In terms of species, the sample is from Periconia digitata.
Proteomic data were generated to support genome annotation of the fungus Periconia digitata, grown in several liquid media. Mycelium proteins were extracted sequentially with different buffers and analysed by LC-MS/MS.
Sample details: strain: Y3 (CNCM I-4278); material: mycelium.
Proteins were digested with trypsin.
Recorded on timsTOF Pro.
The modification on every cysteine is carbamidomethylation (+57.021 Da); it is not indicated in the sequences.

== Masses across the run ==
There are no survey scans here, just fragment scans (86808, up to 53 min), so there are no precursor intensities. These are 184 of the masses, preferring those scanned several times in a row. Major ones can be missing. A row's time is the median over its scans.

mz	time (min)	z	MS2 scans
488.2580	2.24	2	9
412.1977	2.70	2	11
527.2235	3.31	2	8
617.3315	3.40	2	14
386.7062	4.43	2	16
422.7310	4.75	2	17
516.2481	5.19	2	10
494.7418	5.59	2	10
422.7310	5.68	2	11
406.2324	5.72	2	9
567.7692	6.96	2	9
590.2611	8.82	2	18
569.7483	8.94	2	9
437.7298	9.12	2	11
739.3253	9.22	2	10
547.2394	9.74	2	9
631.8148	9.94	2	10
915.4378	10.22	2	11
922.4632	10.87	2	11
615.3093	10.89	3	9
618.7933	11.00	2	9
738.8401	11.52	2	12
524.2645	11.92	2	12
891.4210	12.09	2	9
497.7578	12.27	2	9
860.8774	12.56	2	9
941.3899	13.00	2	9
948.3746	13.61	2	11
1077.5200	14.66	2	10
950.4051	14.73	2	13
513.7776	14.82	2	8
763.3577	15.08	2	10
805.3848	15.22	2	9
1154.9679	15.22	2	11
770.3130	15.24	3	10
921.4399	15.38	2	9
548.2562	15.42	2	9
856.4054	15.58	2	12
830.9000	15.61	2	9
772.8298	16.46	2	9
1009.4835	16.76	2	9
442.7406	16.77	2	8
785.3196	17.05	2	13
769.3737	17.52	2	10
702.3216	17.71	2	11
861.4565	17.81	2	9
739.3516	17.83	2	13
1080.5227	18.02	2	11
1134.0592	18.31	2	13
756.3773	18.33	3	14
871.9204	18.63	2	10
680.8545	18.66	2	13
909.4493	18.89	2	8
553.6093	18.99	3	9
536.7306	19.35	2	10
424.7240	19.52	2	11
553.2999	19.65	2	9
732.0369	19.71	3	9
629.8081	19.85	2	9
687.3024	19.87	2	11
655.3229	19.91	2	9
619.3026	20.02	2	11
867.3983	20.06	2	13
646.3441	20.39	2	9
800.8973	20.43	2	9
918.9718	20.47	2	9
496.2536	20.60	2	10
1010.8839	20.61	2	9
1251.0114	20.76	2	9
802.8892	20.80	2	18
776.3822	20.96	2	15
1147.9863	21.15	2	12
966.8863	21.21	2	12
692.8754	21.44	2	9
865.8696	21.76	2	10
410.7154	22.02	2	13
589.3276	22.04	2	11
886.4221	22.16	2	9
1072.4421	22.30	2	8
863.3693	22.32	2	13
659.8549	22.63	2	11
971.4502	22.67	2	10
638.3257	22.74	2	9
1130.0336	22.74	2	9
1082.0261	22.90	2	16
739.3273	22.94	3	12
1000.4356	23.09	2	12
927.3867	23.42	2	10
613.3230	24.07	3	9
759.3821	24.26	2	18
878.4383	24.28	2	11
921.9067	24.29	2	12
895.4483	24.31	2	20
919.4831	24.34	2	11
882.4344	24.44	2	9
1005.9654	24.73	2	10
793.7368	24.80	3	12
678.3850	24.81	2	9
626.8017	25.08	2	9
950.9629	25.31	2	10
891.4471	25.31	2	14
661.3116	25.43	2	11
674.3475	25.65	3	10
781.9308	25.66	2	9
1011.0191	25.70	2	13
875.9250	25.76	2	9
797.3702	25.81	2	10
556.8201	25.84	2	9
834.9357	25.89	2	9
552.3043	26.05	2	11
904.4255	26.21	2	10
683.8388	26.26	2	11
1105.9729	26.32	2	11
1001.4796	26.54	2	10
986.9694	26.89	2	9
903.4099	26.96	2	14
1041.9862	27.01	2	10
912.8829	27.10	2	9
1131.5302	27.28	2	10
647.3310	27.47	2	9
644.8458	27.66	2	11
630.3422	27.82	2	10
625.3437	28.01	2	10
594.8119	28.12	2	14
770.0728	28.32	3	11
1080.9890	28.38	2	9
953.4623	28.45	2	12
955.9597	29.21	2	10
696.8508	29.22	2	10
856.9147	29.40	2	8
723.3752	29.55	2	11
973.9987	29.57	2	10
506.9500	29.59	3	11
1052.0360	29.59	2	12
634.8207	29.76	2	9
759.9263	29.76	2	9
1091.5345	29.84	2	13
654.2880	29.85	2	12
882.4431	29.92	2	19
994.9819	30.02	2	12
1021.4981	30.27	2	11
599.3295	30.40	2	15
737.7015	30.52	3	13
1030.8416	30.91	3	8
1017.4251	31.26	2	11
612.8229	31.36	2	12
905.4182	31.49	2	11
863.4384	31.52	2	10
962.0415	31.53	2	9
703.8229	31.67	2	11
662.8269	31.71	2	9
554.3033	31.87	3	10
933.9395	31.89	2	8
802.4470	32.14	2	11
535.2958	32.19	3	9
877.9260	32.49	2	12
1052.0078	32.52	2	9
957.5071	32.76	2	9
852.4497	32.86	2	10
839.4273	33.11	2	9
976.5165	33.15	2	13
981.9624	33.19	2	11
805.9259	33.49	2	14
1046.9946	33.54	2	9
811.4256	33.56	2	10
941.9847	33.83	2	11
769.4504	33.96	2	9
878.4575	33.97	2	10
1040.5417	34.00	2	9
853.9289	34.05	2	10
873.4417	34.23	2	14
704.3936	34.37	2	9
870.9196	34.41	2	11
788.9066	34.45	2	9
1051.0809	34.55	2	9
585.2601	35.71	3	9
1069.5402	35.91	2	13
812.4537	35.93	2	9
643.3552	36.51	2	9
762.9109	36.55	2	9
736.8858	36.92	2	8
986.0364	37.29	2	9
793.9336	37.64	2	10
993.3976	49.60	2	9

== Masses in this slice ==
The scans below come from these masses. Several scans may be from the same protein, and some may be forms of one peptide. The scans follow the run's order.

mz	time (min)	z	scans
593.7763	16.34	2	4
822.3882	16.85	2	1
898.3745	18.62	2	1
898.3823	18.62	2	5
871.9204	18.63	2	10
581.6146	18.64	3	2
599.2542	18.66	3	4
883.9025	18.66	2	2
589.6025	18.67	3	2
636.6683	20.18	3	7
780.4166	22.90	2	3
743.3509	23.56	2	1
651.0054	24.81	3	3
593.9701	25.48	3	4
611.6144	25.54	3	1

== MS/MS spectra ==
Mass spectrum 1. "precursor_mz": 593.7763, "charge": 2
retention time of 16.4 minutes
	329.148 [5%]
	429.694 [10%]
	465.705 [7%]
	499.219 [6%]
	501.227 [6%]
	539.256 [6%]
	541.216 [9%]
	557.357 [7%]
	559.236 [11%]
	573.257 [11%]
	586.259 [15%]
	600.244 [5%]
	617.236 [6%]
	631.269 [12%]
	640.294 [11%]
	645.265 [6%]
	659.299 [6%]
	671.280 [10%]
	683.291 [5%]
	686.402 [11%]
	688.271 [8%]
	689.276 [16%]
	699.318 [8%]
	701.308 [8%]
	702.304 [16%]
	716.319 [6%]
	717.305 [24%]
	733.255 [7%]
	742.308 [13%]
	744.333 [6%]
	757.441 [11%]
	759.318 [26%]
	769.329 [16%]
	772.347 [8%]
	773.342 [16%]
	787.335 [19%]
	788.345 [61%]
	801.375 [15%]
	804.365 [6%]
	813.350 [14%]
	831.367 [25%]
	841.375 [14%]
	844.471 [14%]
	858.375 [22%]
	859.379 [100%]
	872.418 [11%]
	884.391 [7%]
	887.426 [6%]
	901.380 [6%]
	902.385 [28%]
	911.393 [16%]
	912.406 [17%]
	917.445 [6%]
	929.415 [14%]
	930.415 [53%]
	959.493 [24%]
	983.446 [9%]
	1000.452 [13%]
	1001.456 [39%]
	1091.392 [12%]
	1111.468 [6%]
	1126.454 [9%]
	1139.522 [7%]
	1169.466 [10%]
Explained peaks:
y10	887.426
b6	645.265
b7	716.319
b8	787.335
b9	858.375
b10	929.415
b11	1000.452
b8-H2O	769.329
b10-H2O	911.393
Ranked matches:
1. VEAETDAAAAAPA [90%]

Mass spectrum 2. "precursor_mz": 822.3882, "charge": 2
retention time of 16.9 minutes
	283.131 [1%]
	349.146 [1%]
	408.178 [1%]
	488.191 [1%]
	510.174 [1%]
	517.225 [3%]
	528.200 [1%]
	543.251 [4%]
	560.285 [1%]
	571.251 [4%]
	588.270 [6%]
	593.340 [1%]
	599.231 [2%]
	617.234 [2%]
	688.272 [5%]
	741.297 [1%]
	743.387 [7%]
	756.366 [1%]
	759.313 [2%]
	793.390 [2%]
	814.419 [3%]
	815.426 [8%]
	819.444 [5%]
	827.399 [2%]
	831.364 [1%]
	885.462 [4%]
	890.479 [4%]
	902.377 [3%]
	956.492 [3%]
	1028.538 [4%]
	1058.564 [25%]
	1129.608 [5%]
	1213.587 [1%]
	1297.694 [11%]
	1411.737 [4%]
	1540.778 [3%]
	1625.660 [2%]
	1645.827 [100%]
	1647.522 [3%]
Explained peaks:
y7	743.387
y8	814.419
y9	885.462
y10	956.492
y13	1213.587
b6	617.234
b7	688.272
b8	759.313
b6-H2O	599.231
b8-H2O	741.297
Ranked matches:
1. EAETDAAAAAPAAVEEK [90%]

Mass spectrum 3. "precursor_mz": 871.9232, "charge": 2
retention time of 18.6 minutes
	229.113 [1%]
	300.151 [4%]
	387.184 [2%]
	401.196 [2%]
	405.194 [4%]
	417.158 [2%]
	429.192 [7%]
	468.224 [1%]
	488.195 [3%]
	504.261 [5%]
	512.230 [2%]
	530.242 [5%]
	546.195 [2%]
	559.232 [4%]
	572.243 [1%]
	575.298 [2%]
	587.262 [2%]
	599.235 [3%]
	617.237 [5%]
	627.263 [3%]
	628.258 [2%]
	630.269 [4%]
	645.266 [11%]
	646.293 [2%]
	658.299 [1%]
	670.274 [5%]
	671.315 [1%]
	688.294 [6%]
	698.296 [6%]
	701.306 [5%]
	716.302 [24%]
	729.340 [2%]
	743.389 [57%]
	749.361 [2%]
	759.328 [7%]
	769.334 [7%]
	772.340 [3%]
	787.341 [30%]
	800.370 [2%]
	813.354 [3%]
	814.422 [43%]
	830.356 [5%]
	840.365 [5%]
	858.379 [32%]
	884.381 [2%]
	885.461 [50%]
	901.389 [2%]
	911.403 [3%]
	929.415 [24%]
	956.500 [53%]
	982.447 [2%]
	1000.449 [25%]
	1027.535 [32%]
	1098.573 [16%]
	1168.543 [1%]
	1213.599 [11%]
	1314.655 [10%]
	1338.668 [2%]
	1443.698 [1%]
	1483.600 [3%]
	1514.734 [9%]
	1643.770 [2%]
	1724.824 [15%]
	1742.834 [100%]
Compared with scan 2, this peptide measures about 99.07 Da heavier. Recurring here: scan 2's y7, y8, y9, y10 and y13. Shifted by that mass: scan 2's b6 to 716.302 (b7 here), b7 to 787.341 (b8 here), b8 to 858.379 (b9 here).
Explained peaks:
y3	405.194
y4	504.261
y5	575.298
y7	743.389
y8	814.422
y9	885.461
y10	956.500
y11	1027.535
y12	1098.573
y13	1213.599
y14	1314.655
y15	1443.698
y16	1514.734
y17	1643.770
b2	229.113
b3	300.151
b4	429.192
b5	530.242
b6	645.266
b7	716.302
b8	787.341
b9	858.379
b10	929.415
b11	1000.449
b13	1168.543
b15	1338.668
y3-H2O	387.184
y16-NH3(2+)	749.361
b5-H2O	512.230
b6-H2O	627.263
b7-H2O	698.296
b8-H2O	769.334
b9-H2O	840.365
b10-H2O	911.403
b11-H2O	982.447
prec	1742.834
AETD internal	417.158
Ranked matches:
1. VEAETDAAAAAPAAVEEK [99%]

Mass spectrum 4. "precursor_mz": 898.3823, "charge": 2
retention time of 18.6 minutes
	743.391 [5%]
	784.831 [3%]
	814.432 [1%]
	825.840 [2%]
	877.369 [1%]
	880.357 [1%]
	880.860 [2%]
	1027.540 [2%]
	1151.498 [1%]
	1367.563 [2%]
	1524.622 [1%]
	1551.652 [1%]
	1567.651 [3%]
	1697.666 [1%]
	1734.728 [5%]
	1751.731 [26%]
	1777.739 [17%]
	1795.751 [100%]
Explained peaks:
y7	743.391
y8	814.432
y11	1027.540
y14	1367.563
y16	1567.651
prec	1795.751
Ranked matches:
1. VEAETDAAAAAPAAVEEK with an iron(III) ion in place of three protons (+52.911 Da); the site is not settled [40%]
2. anything else [60%]

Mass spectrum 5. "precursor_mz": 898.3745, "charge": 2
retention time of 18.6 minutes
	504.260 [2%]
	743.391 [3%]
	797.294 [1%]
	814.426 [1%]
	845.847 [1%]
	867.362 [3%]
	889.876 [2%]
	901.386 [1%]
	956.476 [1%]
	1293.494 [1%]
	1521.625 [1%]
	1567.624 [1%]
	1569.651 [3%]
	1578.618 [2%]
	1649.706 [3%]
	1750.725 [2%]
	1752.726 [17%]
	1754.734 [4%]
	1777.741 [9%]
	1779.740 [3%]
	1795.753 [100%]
Explained peaks:
y4	504.260
y7	743.391
y8	814.426
y16	1567.624
prec-NH3(2+)	889.876
prec	1795.753
Ranked matches:
1. VEAETDAAAAAPAAVEEK + an iron(III) ion in place of three protons (+52.911 Da) (site open) [40%]
2. anything else [60%]

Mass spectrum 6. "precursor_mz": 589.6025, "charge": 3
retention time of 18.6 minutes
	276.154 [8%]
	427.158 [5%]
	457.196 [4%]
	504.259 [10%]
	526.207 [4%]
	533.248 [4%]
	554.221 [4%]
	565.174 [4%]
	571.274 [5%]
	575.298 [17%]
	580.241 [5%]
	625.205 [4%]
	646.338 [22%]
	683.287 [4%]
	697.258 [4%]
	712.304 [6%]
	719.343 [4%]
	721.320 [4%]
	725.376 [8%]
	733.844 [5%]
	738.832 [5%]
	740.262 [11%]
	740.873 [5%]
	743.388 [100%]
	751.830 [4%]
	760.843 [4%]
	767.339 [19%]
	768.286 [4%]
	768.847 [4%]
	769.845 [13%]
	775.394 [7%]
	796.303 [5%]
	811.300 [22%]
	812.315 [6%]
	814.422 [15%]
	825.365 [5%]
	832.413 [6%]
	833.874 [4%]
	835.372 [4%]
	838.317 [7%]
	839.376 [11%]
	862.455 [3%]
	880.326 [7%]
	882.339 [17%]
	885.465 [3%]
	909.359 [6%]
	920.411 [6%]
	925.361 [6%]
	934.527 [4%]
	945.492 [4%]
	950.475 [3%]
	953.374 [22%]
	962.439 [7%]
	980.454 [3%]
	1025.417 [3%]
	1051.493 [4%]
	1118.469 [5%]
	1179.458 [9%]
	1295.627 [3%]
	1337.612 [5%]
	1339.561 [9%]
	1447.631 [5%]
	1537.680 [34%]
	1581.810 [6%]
Relative to scan 3, the neutral mass is about 23.95 Da heavier. Shared peaks include scan 3's y4, y5, y7, y8 and y9. Shifted by that mass: that scan's b7 to 740.262, b8 to 811.300, b9 to 882.339, b10 to 953.374.
Explained peaks:
y2	276.154
y4	504.259
y5	575.298
y6	646.338
y7	743.388
y8	814.422
y9	885.465
y16(2+)	769.845
b7	740.262
b8	811.300
b9	882.339
b10	953.374
y7-H2O	725.376
y16-H2O(2+)	760.843
y17-H2O(2+)	825.365
Ranked matches:
1. VEAETDAAAAAPAAVEEK, carrying an aluminium ion in place of three protons (+23.958 Da) at an undetermined site [90%]

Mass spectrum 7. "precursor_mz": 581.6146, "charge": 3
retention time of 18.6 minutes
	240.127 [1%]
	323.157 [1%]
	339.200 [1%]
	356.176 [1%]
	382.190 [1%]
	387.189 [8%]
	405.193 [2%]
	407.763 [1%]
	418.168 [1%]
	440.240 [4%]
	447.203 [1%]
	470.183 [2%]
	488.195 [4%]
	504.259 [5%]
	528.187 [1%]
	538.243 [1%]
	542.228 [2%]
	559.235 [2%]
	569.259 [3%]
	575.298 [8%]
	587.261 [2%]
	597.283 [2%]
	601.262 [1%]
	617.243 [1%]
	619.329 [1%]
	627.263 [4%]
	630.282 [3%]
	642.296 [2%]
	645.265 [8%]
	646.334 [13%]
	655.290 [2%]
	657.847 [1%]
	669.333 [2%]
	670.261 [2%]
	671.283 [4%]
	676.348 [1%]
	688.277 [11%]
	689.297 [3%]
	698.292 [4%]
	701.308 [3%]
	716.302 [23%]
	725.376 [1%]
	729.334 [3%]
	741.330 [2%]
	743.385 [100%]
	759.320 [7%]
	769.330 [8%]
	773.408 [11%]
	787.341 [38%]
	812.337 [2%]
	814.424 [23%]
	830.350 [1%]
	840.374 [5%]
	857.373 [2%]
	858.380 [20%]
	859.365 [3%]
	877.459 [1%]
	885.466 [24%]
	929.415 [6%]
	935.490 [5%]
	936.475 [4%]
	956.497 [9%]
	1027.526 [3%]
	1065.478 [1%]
The same neutral mass as scan 3, at another charge and at about the same time. Shared peaks include that scan's y3, y4, y5, y7, y8, y9, y10 and y11.
Explained peaks:
y3	405.193
y4	504.259
y5	575.298
y6	646.334
y7	743.385
y8	814.424
y9	885.466
y10	956.497
y11	1027.526
b6	645.265
b7	716.302
b8	787.341
b9	858.380
b10	929.415
y3-H2O	387.189
y7-H2O	725.376
b6-H2O	627.263
b7-H2O	698.292
b8-H2O	769.330
b9-H2O	840.374
PAAV internal	339.200
PAAVEE internal	597.283
Ranked matches:
1. VEAETDAAAAAPAAVEEK [99%]

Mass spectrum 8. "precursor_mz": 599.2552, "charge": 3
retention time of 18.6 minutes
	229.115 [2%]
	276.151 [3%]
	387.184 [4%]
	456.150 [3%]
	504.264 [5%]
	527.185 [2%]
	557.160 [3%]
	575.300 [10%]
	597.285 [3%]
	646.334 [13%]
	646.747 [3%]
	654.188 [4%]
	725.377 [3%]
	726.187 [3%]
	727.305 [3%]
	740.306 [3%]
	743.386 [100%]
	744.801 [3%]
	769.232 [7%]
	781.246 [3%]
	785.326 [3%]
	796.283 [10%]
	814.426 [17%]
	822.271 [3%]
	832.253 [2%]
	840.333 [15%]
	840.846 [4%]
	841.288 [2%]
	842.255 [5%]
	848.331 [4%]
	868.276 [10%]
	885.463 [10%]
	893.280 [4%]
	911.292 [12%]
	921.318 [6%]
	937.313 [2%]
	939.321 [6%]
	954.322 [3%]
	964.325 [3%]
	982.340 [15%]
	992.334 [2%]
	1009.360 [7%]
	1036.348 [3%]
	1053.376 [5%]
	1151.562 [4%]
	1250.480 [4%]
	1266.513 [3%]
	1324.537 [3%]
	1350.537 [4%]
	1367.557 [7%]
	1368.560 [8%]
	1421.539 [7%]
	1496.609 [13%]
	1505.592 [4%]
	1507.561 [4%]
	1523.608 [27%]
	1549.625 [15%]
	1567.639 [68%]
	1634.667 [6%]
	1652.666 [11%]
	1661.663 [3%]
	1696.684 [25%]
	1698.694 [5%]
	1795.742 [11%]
Against scan 3, the neutral mass is about 52.91 Da heavier. The peaks in common include that scan's b2, y4, y5, y7, y8 and y9. Shifted by that mass: scan 3's b9 to 911.292, b10 to 982.340, b11 to 1053.376, y13 to 1266.513, y14 to 1367.557.
Explained peaks:
y2	276.151
y4	504.264
y5	575.300
y6	646.334
y7	743.386
y8	814.426
y9	885.463
y13	1266.513
y14	1367.557
y15	1496.609
y16	1567.639
y17	1696.684
b2	229.115
b9	911.292
b10	982.340
b11	1053.376
y3-H2O	387.184
y7-H2O	725.377
y14-NH3	1350.537
y16-H2O	1549.625
y17-NH3(2+)	840.333
b9-H2O	893.280
b10-H2O	964.325
prec	1795.742
PAAVEE internal	597.285
y14 iso1	1368.560
Ranked matches:
1. VEAETDAAAAAPAAVEEK and an iron(III) ion in place of three protons (+52.911 Da), position not fixed by the fragments [90%]

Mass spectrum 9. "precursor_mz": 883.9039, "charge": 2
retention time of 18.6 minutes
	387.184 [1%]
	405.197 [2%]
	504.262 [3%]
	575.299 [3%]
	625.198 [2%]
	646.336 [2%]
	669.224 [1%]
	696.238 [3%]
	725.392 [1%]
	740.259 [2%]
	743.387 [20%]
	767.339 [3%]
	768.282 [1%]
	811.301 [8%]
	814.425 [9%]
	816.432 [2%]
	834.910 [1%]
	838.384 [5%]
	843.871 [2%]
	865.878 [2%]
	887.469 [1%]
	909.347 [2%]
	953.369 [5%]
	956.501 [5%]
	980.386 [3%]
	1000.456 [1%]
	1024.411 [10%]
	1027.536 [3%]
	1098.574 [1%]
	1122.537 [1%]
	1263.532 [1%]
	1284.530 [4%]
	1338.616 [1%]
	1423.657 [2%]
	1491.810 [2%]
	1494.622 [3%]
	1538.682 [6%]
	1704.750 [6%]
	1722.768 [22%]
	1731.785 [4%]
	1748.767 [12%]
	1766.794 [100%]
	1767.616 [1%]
Same neutral mass as scan 6, in a different charge state and at about the same time. A modification may sit on another residue here, which would move the fragments between the two sites. The peaks in common include that scan's b7, b8, b10, y4, y5, y6, y7 and y8.
Explained peaks:
y3	405.197
y4	504.262
y5	575.299
y6	646.336
y7	743.387
y8	814.425
y10	956.501
y11	1027.536
y12	1098.574
y14	1338.616
y16	1538.682
b6	669.224
b7	740.259
b8	811.301
b10	953.369
b11	1024.411
b14	1263.532
y3-H2O	387.184
prec	1766.794
Ranked matches:
1. VEAETDAAAAAPAAVEEK and an aluminium ion in place of three protons (+23.958 Da), position not fixed by the fragments [90%]

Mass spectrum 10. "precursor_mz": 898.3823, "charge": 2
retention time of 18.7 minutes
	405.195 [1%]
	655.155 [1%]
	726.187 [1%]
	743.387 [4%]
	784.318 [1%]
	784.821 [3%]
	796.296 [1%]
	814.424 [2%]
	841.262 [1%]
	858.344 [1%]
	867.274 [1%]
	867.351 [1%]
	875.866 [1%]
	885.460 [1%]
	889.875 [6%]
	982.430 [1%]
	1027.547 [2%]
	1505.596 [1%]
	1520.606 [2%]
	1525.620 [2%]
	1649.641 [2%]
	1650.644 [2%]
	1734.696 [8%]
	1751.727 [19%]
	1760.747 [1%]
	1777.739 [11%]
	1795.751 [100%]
Explained peaks:
y3	405.195
y7	743.387
y8	814.424
y9	885.460
y16(2+)	784.318
b16	1520.606
b17	1649.641
prec	1795.751
b17 iso1	1650.644
Ranked matches:
1. VEAETDAAAAAPAAVEEK with an iron(III) ion in place of three protons (+52.911 Da); the site is not settled [40%]
2. anything else [60%]

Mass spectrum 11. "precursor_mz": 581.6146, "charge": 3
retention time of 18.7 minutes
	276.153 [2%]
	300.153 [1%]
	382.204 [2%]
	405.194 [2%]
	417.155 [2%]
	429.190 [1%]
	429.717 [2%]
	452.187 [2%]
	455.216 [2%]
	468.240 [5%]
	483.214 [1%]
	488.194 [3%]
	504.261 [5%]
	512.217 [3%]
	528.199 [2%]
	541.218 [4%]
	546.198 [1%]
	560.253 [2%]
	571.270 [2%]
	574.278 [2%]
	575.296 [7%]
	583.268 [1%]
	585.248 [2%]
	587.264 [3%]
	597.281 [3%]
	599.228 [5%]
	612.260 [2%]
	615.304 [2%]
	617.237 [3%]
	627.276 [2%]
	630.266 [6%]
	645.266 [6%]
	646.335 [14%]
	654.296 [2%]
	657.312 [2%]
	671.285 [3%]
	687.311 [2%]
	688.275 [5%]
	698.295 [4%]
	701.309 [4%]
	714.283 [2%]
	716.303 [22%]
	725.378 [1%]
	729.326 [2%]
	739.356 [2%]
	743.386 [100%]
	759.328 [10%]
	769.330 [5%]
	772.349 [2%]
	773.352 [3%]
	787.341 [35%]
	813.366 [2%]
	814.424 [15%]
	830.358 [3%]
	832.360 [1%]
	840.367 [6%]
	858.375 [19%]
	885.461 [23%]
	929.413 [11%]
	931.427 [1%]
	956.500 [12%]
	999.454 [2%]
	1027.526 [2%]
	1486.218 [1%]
The same precursor as scan 7 and at about the same time. Shared peaks include scan 7's y4, y5, y6, y7, y8, y9, y10 and y11.
Explained peaks:
y2	276.153
y3	405.194
y4	504.261
y5	575.296
y6	646.335
y7	743.386
y8	814.424
y9	885.461
y10	956.500
y11	1027.526
b3	300.153
b4	429.190
b6	645.266
b7	716.303
b8	787.341
b9	858.375
b10	929.413
y7-H2O	725.378
b7-H2O	698.295
b8-H2O	769.330
b9-H2O	840.367
AETD internal	417.155
PAAVE internal	468.240
PAAVEE internal	597.281
Ranked matches:
1. VEAETDAAAAAPAAVEEK [99%]

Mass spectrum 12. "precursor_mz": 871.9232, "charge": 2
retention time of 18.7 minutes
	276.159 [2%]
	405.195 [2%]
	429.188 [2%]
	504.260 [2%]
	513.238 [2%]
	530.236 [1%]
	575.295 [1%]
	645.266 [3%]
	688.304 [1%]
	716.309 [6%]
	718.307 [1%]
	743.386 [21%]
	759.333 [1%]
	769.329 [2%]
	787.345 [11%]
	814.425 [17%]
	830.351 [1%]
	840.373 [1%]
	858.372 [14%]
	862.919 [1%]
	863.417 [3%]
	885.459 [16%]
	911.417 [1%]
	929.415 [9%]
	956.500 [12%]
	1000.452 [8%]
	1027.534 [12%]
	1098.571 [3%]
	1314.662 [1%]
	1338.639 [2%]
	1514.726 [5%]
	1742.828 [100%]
The same precursor as scan 3 and at about the same time. Recurring here: scan 3's y7, y8, y9, y10, y11, y12, y14 and y16.
Explained peaks:
y2	276.159
y3	405.195
y4	504.260
y5	575.295
y7	743.386
y8	814.425
y9	885.459
y10	956.500
y11	1027.534
y12	1098.571
y14	1314.662
y16	1514.726
b4	429.188
b5	530.236
b6	645.266
b7	716.309
b8	787.345
b9	858.372
b10	929.415
b11	1000.452
b15	1338.639
b8-H2O	769.329
b9-H2O	840.373
b10-H2O	911.417
prec-H2O(2+)	862.919
prec-NH3(2+)	863.417
prec	1742.828
Ranked matches:
1. VEAETDAAAAAPAAVEEK [99%]

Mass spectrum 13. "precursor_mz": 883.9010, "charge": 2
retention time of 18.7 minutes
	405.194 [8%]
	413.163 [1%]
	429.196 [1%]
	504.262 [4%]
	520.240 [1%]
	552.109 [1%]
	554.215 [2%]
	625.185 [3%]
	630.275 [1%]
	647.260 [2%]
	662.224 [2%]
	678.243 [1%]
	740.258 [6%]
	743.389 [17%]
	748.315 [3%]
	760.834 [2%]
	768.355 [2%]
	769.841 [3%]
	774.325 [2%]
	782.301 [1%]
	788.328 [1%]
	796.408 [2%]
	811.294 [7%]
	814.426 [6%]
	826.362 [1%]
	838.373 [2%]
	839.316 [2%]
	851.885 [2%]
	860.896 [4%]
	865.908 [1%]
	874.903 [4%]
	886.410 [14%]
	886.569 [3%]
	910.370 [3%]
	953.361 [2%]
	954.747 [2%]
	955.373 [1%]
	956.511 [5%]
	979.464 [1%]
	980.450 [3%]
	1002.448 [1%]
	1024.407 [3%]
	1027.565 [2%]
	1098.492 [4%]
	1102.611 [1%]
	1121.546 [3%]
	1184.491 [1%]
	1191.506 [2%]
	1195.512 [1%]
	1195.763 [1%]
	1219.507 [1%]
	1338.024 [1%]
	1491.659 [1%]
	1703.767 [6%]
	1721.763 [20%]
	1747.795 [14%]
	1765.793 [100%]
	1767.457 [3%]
Same neutral mass as scan 6, in a different charge state and at about the same time. A modification may sit on another residue here, which would move the fragments between the two sites. The peaks in common include that scan's b7, b8, b10, y4, y7, y8 and y16(2+).
Explained peaks:
y3	405.194
y4	504.262
y7	743.389
y8	814.426
y10	956.511
y16(2+)	769.841
b4	429.196
b7	740.258
b8	811.294
b10	953.361
b11	1024.407
b16	1491.659
y8-H2O	796.408
y16-H2O(2+)	760.834
prec-H2O(2+)	874.903
Ranked matches:
1. VEAETDAAAAAPAAVEEK, carrying an aluminium ion in place of three protons (+23.958 Da) at an undetermined site [90%]

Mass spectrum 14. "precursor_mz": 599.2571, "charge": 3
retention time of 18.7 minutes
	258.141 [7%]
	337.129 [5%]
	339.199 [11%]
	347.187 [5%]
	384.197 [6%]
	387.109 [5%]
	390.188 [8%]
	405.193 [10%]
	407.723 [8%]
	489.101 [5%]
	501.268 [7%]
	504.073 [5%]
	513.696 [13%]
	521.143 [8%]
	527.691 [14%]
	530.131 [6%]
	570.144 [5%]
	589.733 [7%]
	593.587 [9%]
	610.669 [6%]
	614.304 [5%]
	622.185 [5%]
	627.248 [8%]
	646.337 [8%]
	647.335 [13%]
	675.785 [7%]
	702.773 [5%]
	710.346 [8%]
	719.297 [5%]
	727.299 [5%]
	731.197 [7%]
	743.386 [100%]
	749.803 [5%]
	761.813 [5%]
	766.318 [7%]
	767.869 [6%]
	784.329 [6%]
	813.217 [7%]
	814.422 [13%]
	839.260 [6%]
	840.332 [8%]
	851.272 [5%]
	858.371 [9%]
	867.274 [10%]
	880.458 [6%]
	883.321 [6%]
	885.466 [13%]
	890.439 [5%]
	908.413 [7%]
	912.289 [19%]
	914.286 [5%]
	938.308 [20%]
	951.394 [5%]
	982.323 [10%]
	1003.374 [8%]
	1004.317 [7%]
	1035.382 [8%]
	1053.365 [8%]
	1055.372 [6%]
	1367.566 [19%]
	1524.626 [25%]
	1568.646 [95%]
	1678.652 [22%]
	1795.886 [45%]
Explained peaks:
y3	405.193
y6	646.337
y7	743.386
y8	814.422
y8(2+)	407.723
y9	885.466
y14	1367.566
y16(2+)	784.329
b10	982.323
b11	1053.365
y2-H2O	258.141
y14-NH3(2+)	675.785
y17-H2O	1678.652
y17-NH3(2+)	840.332
prec-NH3(3+)	593.587
PAAV internal	339.199
Ranked matches:
1. VEAETDAAAAAPAAVEEK with an iron(III) ion in place of three protons (+52.911 Da); the site is not settled [40%]
2. anything else [60%]

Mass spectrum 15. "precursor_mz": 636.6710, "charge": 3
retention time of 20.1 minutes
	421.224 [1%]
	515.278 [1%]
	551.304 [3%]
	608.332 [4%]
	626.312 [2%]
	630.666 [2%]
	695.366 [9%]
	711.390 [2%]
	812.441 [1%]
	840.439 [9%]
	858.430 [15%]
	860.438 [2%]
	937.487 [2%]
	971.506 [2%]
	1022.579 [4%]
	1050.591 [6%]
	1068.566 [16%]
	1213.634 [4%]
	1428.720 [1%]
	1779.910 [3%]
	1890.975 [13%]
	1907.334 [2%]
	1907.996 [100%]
Explained peaks:
y5	551.304
y6	608.332
y7	695.366
y8	858.430
y9	971.506
y10	1068.566
y16	1779.910
b4	515.278
b6	711.390
b7	840.439
b8	937.487
b9	1050.591
b10	1213.634
b13	1428.720
a7	812.441
a9	1022.579
prec-H2O(3+)	630.666
prec	1907.996
Ranked matches:
1. KEEKPVEPIYSGALGYK [99%]

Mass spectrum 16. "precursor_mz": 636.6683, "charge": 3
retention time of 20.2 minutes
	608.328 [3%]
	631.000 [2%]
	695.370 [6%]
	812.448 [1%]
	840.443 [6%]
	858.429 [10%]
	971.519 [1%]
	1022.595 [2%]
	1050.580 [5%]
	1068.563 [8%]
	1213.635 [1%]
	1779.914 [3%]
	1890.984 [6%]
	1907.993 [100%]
Same precursor as scan 15 and at about the same time. The peaks in common include scan 15's b7, b9, b10, y7, y8, y9, y10 and y16.
Explained peaks:
y7	695.370
y8	858.429
y9	971.519
y10	1068.563
y16	1779.914
b7	840.443
b9	1050.580
b10	1213.635
a7	812.448
prec-NH3(3+)	631.000
prec	1907.993
Ranked matches:
1. KEEKPVEPIYSGALGYK [90%]

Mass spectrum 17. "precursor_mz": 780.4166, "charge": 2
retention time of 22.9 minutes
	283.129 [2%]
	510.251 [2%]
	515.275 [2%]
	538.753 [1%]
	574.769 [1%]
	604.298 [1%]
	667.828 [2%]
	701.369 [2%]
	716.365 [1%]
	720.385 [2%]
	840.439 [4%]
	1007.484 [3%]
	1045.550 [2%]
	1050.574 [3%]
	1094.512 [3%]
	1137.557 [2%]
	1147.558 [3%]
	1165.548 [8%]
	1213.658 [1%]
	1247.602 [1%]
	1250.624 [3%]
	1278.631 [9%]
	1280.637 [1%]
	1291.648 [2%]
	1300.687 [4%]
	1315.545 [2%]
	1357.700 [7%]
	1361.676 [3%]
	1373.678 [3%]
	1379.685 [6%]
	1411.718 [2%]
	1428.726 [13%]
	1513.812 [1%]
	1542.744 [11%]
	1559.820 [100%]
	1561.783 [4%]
Relative to scan 16, this peptide measures about 348.16 Da lighter. The peaks in common include that scan's b7 and b9. Moved by the same mass: that scan's y10 to 720.385 (y7 here).
Explained peaks:
y5	510.251
y7	720.385
y10	1045.550
y13(2+)	716.365
b4	515.275
b7	840.439
b9	1050.574
b12	1357.700
b13	1428.726
b13-NH3	1411.718
prec	1559.820
Ranked matches:
1. KEEKPVEPIYSGAL [99%]

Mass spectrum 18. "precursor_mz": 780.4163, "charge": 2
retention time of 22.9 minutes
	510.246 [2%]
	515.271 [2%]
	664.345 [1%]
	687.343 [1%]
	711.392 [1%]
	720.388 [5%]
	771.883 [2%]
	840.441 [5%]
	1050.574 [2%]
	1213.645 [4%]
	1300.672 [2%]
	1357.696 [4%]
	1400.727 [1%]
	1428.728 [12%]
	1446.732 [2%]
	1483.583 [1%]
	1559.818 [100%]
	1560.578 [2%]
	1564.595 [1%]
Same precursor as scan 17 and at about the same time. Shared peaks include that scan's b4, b7, b9, b12, b13, y5 and y7.
Explained peaks:
y5	510.246
y7	720.388
b4	515.271
b6	711.392
b7	840.441
b9	1050.574
b10	1213.645
b11	1300.672
b12	1357.696
b13	1428.728
a13	1400.727
prec	1559.818
Ranked matches:
1. KEEKPVEPIYSGAL [99%]

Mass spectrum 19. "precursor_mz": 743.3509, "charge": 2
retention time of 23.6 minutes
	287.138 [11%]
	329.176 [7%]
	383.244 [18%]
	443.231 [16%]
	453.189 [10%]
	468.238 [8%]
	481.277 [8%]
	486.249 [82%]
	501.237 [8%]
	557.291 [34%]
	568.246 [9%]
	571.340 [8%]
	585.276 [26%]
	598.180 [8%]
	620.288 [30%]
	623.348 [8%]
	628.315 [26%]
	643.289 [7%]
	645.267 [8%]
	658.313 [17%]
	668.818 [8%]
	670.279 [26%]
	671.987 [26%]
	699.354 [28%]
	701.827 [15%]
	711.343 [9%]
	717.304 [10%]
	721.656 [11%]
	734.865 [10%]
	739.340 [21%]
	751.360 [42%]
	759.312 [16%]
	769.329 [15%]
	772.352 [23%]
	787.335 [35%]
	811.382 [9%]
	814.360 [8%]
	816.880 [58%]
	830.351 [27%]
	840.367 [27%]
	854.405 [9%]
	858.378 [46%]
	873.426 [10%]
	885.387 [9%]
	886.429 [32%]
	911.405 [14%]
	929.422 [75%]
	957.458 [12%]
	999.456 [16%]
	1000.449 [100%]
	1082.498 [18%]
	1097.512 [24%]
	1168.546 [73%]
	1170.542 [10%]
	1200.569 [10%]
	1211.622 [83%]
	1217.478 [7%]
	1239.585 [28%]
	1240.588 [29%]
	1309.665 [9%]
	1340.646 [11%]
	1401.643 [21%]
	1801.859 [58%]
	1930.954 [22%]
Against scan 7, the neutral mass is about 257.13 Da lighter. The peaks in common include scan 7's b6, b8, b9 and b10. Moved by the same mass: that scan's y7 to 486.249 (y5 here), y8 to 557.291 (y6 here), y10 to 699.354 (y8 here).
Explained peaks:
y5	486.249
y6	557.291
y7	628.315
y8	699.354
b6	645.267
b8	787.335
b9	858.378
b10	929.422
b11	1000.449
b12	1097.512
b13	1168.546
b14	1239.585
y5-H2O	468.238
b8-H2O	769.329
b9-H2O	840.367
b10-H2O	911.405
b14 iso1	1240.588
Ranked matches:
1. VEAETDAAAAAPAAVE [99%]

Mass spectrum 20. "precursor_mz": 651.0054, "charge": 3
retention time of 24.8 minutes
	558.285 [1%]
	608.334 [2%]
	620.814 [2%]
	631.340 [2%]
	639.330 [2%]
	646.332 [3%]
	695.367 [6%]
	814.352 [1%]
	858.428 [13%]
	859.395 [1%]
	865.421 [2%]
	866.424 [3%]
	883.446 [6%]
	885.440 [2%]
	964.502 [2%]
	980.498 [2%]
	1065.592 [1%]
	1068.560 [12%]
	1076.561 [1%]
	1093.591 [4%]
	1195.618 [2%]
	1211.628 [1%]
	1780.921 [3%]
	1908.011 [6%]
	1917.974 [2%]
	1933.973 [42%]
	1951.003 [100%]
Explained peaks:
y6	608.334
y7	695.367
y8	858.428
y10	1068.560
b4	558.285
b7	883.446
b8	980.498
b9	1093.591
b7-NH3	866.424
b9-NH3	1076.561
a9	1065.592
prec	1951.003
Ranked matches:
1. [Carbamyl]-KEEKPVEPIYSGALGYK [35%]
2. anything else [65%]

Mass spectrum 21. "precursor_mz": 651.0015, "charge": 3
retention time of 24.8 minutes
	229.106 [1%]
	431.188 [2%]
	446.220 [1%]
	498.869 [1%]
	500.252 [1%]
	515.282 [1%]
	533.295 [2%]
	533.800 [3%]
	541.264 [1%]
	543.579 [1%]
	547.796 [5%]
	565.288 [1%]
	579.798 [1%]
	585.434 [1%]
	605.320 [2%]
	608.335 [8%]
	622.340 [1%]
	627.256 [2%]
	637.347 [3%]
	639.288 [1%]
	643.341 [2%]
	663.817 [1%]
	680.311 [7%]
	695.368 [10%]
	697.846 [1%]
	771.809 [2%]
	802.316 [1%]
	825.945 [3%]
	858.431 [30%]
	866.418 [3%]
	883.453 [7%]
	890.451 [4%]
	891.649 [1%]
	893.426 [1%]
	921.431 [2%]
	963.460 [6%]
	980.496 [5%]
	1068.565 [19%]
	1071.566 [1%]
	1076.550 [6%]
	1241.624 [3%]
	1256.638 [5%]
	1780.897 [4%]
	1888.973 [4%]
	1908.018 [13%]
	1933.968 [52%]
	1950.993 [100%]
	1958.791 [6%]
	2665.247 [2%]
Explained peaks:
y6	608.335
y7	695.368
y8	858.431
y10	1068.565
y15(2+)	825.945
y16(2+)	890.451
b7	883.453
b8	980.496
b10	1256.638
b4-NH3	541.264
b7-NH3	866.418
b8-NH3	963.460
b9-NH3	1076.550
prec	1950.993
Ranked matches:
1. [Carbamyl]-KEEKPVEPIYSGALGYK [40%]
2. anything else [60%]

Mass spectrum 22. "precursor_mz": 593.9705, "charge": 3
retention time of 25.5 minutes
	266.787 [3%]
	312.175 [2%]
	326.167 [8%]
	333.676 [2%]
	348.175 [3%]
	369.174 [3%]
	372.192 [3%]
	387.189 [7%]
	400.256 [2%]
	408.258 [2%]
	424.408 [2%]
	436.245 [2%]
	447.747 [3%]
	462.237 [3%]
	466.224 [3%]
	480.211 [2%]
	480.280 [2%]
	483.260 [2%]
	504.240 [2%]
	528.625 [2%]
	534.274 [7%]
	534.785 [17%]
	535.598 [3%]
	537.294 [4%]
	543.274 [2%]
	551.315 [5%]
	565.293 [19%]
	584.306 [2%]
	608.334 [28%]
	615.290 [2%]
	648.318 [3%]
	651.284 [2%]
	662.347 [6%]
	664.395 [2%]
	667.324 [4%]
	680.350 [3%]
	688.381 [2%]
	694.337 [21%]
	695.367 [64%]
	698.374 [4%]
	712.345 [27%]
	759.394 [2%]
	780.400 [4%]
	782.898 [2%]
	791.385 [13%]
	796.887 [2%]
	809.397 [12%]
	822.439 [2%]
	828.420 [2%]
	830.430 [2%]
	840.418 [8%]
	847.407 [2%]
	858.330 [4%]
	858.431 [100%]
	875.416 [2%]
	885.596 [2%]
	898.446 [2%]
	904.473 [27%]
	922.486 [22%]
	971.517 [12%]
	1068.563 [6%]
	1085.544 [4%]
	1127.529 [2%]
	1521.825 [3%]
Relative to scan 16, this peptide measures about 128.09 Da lighter. Recurring here: that scan's y7, y8, y9 and y10. Shifted by that mass: scan 16's b7 to 712.345 (b6 here), b9 to 922.486 (b8 here), b10 to 1085.544 (b9 here).
Explained peaks:
y4	480.280
y5	551.315
y6	608.334
y7	695.367
y8	858.431
y9	971.517
y10	1068.563
y10(2+)	534.785
y14	1521.825
b3	387.189
b6	712.345
b7	809.397
b8	922.486
b9	1085.544
b9(2+)	543.274
y8-H2O	840.418
b3-H2O	369.174
b4-H2O	466.224
b5-H2O	565.293
b6-H2O	694.337
b7-H2O	791.385
b8-H2O	904.473
b9-H2O(2+)	534.274
PVE internal	326.167
Ranked matches:
1. EEKPVEPIYSGALGYK [99%]

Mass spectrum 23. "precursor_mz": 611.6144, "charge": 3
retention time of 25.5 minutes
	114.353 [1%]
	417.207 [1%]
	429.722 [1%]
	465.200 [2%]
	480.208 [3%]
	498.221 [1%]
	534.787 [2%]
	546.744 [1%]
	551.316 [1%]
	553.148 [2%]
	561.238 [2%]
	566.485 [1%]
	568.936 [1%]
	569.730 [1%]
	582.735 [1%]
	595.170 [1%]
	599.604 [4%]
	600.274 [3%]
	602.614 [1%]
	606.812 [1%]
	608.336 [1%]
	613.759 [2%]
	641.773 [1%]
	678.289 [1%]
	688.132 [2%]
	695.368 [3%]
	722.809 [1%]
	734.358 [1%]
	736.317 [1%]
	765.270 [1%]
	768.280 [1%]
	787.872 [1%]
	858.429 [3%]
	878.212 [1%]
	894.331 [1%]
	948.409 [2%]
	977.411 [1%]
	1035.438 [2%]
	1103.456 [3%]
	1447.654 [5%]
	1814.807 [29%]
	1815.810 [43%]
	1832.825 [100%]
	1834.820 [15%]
Explained peaks:
y5	551.316
y6	608.336
y7	695.368
y8	858.429
y8(2+)	429.722
y10(2+)	534.787
y14(2+)	787.872
b9(2+)	569.730
prec	1832.825
Ranked matches:
1. EEKPVEPIYSGALGYK with an iron(III) ion in place of three protons (+52.911 Da); the site is not settled [40%]
2. anything else [60%]

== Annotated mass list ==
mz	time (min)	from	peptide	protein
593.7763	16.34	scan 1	VEAETDAAAAAPA	PH domain-containing protein (A0A9W4U303)
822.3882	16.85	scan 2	EAETDAAAAAPAAVEEK	PH domain-containing protein (A0A9W4U303)
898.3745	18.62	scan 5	VEAETDAAAAAPAAVEEK, carrying an iron(III) ion in place of three protons (+52.911 Da) at an undetermined site (only a guess)	PH domain-containing protein (A0A9W4U303), if the peptide is right
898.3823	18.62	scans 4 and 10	VEAETDAAAAAPAAVEEK, carrying an iron(III) ion in place of three protons (+52.911 Da) at an undetermined site (only a guess)	PH domain-containing protein (A0A9W4U303), if the peptide is right
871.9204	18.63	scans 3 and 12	VEAETDAAAAAPAAVEEK	PH domain-containing protein (A0A9W4U303)
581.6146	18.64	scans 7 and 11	VEAETDAAAAAPAAVEEK	PH domain-containing protein (A0A9W4U303)
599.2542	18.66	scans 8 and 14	VEAETDAAAAAPAAVEEK plus an iron(III) ion in place of three protons (+52.911 Da), site not determined	PH domain-containing protein (A0A9W4U303)
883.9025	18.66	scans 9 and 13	VEAETDAAAAAPAAVEEK plus an aluminium ion in place of three protons (+23.958 Da), site not determined	PH domain-containing protein (A0A9W4U303)
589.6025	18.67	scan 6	VEAETDAAAAAPAAVEEK plus an aluminium ion in place of three protons (+23.958 Da), site not determined	PH domain-containing protein (A0A9W4U303)
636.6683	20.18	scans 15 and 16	KEEKPVEPIYSGALGYK	PH domain-containing protein (A0A9W4U303)
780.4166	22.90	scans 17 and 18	KEEKPVEPIYSGAL	PH domain-containing protein (A0A9W4U303)
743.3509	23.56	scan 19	VEAETDAAAAAPAAVE	PH domain-containing protein (A0A9W4U303)
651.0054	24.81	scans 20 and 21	[Carbamyl]-KEEKPVEPIYSGALGYK (only a guess)	PH domain-containing protein (A0A9W4U303), if the peptide is right
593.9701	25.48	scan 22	EEKPVEPIYSGALGYK	PH domain-containing protein (A0A9W4U303)
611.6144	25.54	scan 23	EEKPVEPIYSGALGYK with an iron(III) ion in place of three protons (+52.911 Da); the site is not settled (only a guess)	PH domain-containing protein (A0A9W4U303), if the peptide is right

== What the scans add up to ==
- Scans 1, 2, 3, 6, 7, 8, 9, 11, 12, 13, 15, 16, 17, 18, 19 and 22: 7 peptides of PH domain-containing protein (PDIGIT_LOCUS1095, A0A9W4U303). These scans cover residues 51-85 of its 684 residues. Scans 4, 5, 10, 14, 20, 21 and 23 may belong here too.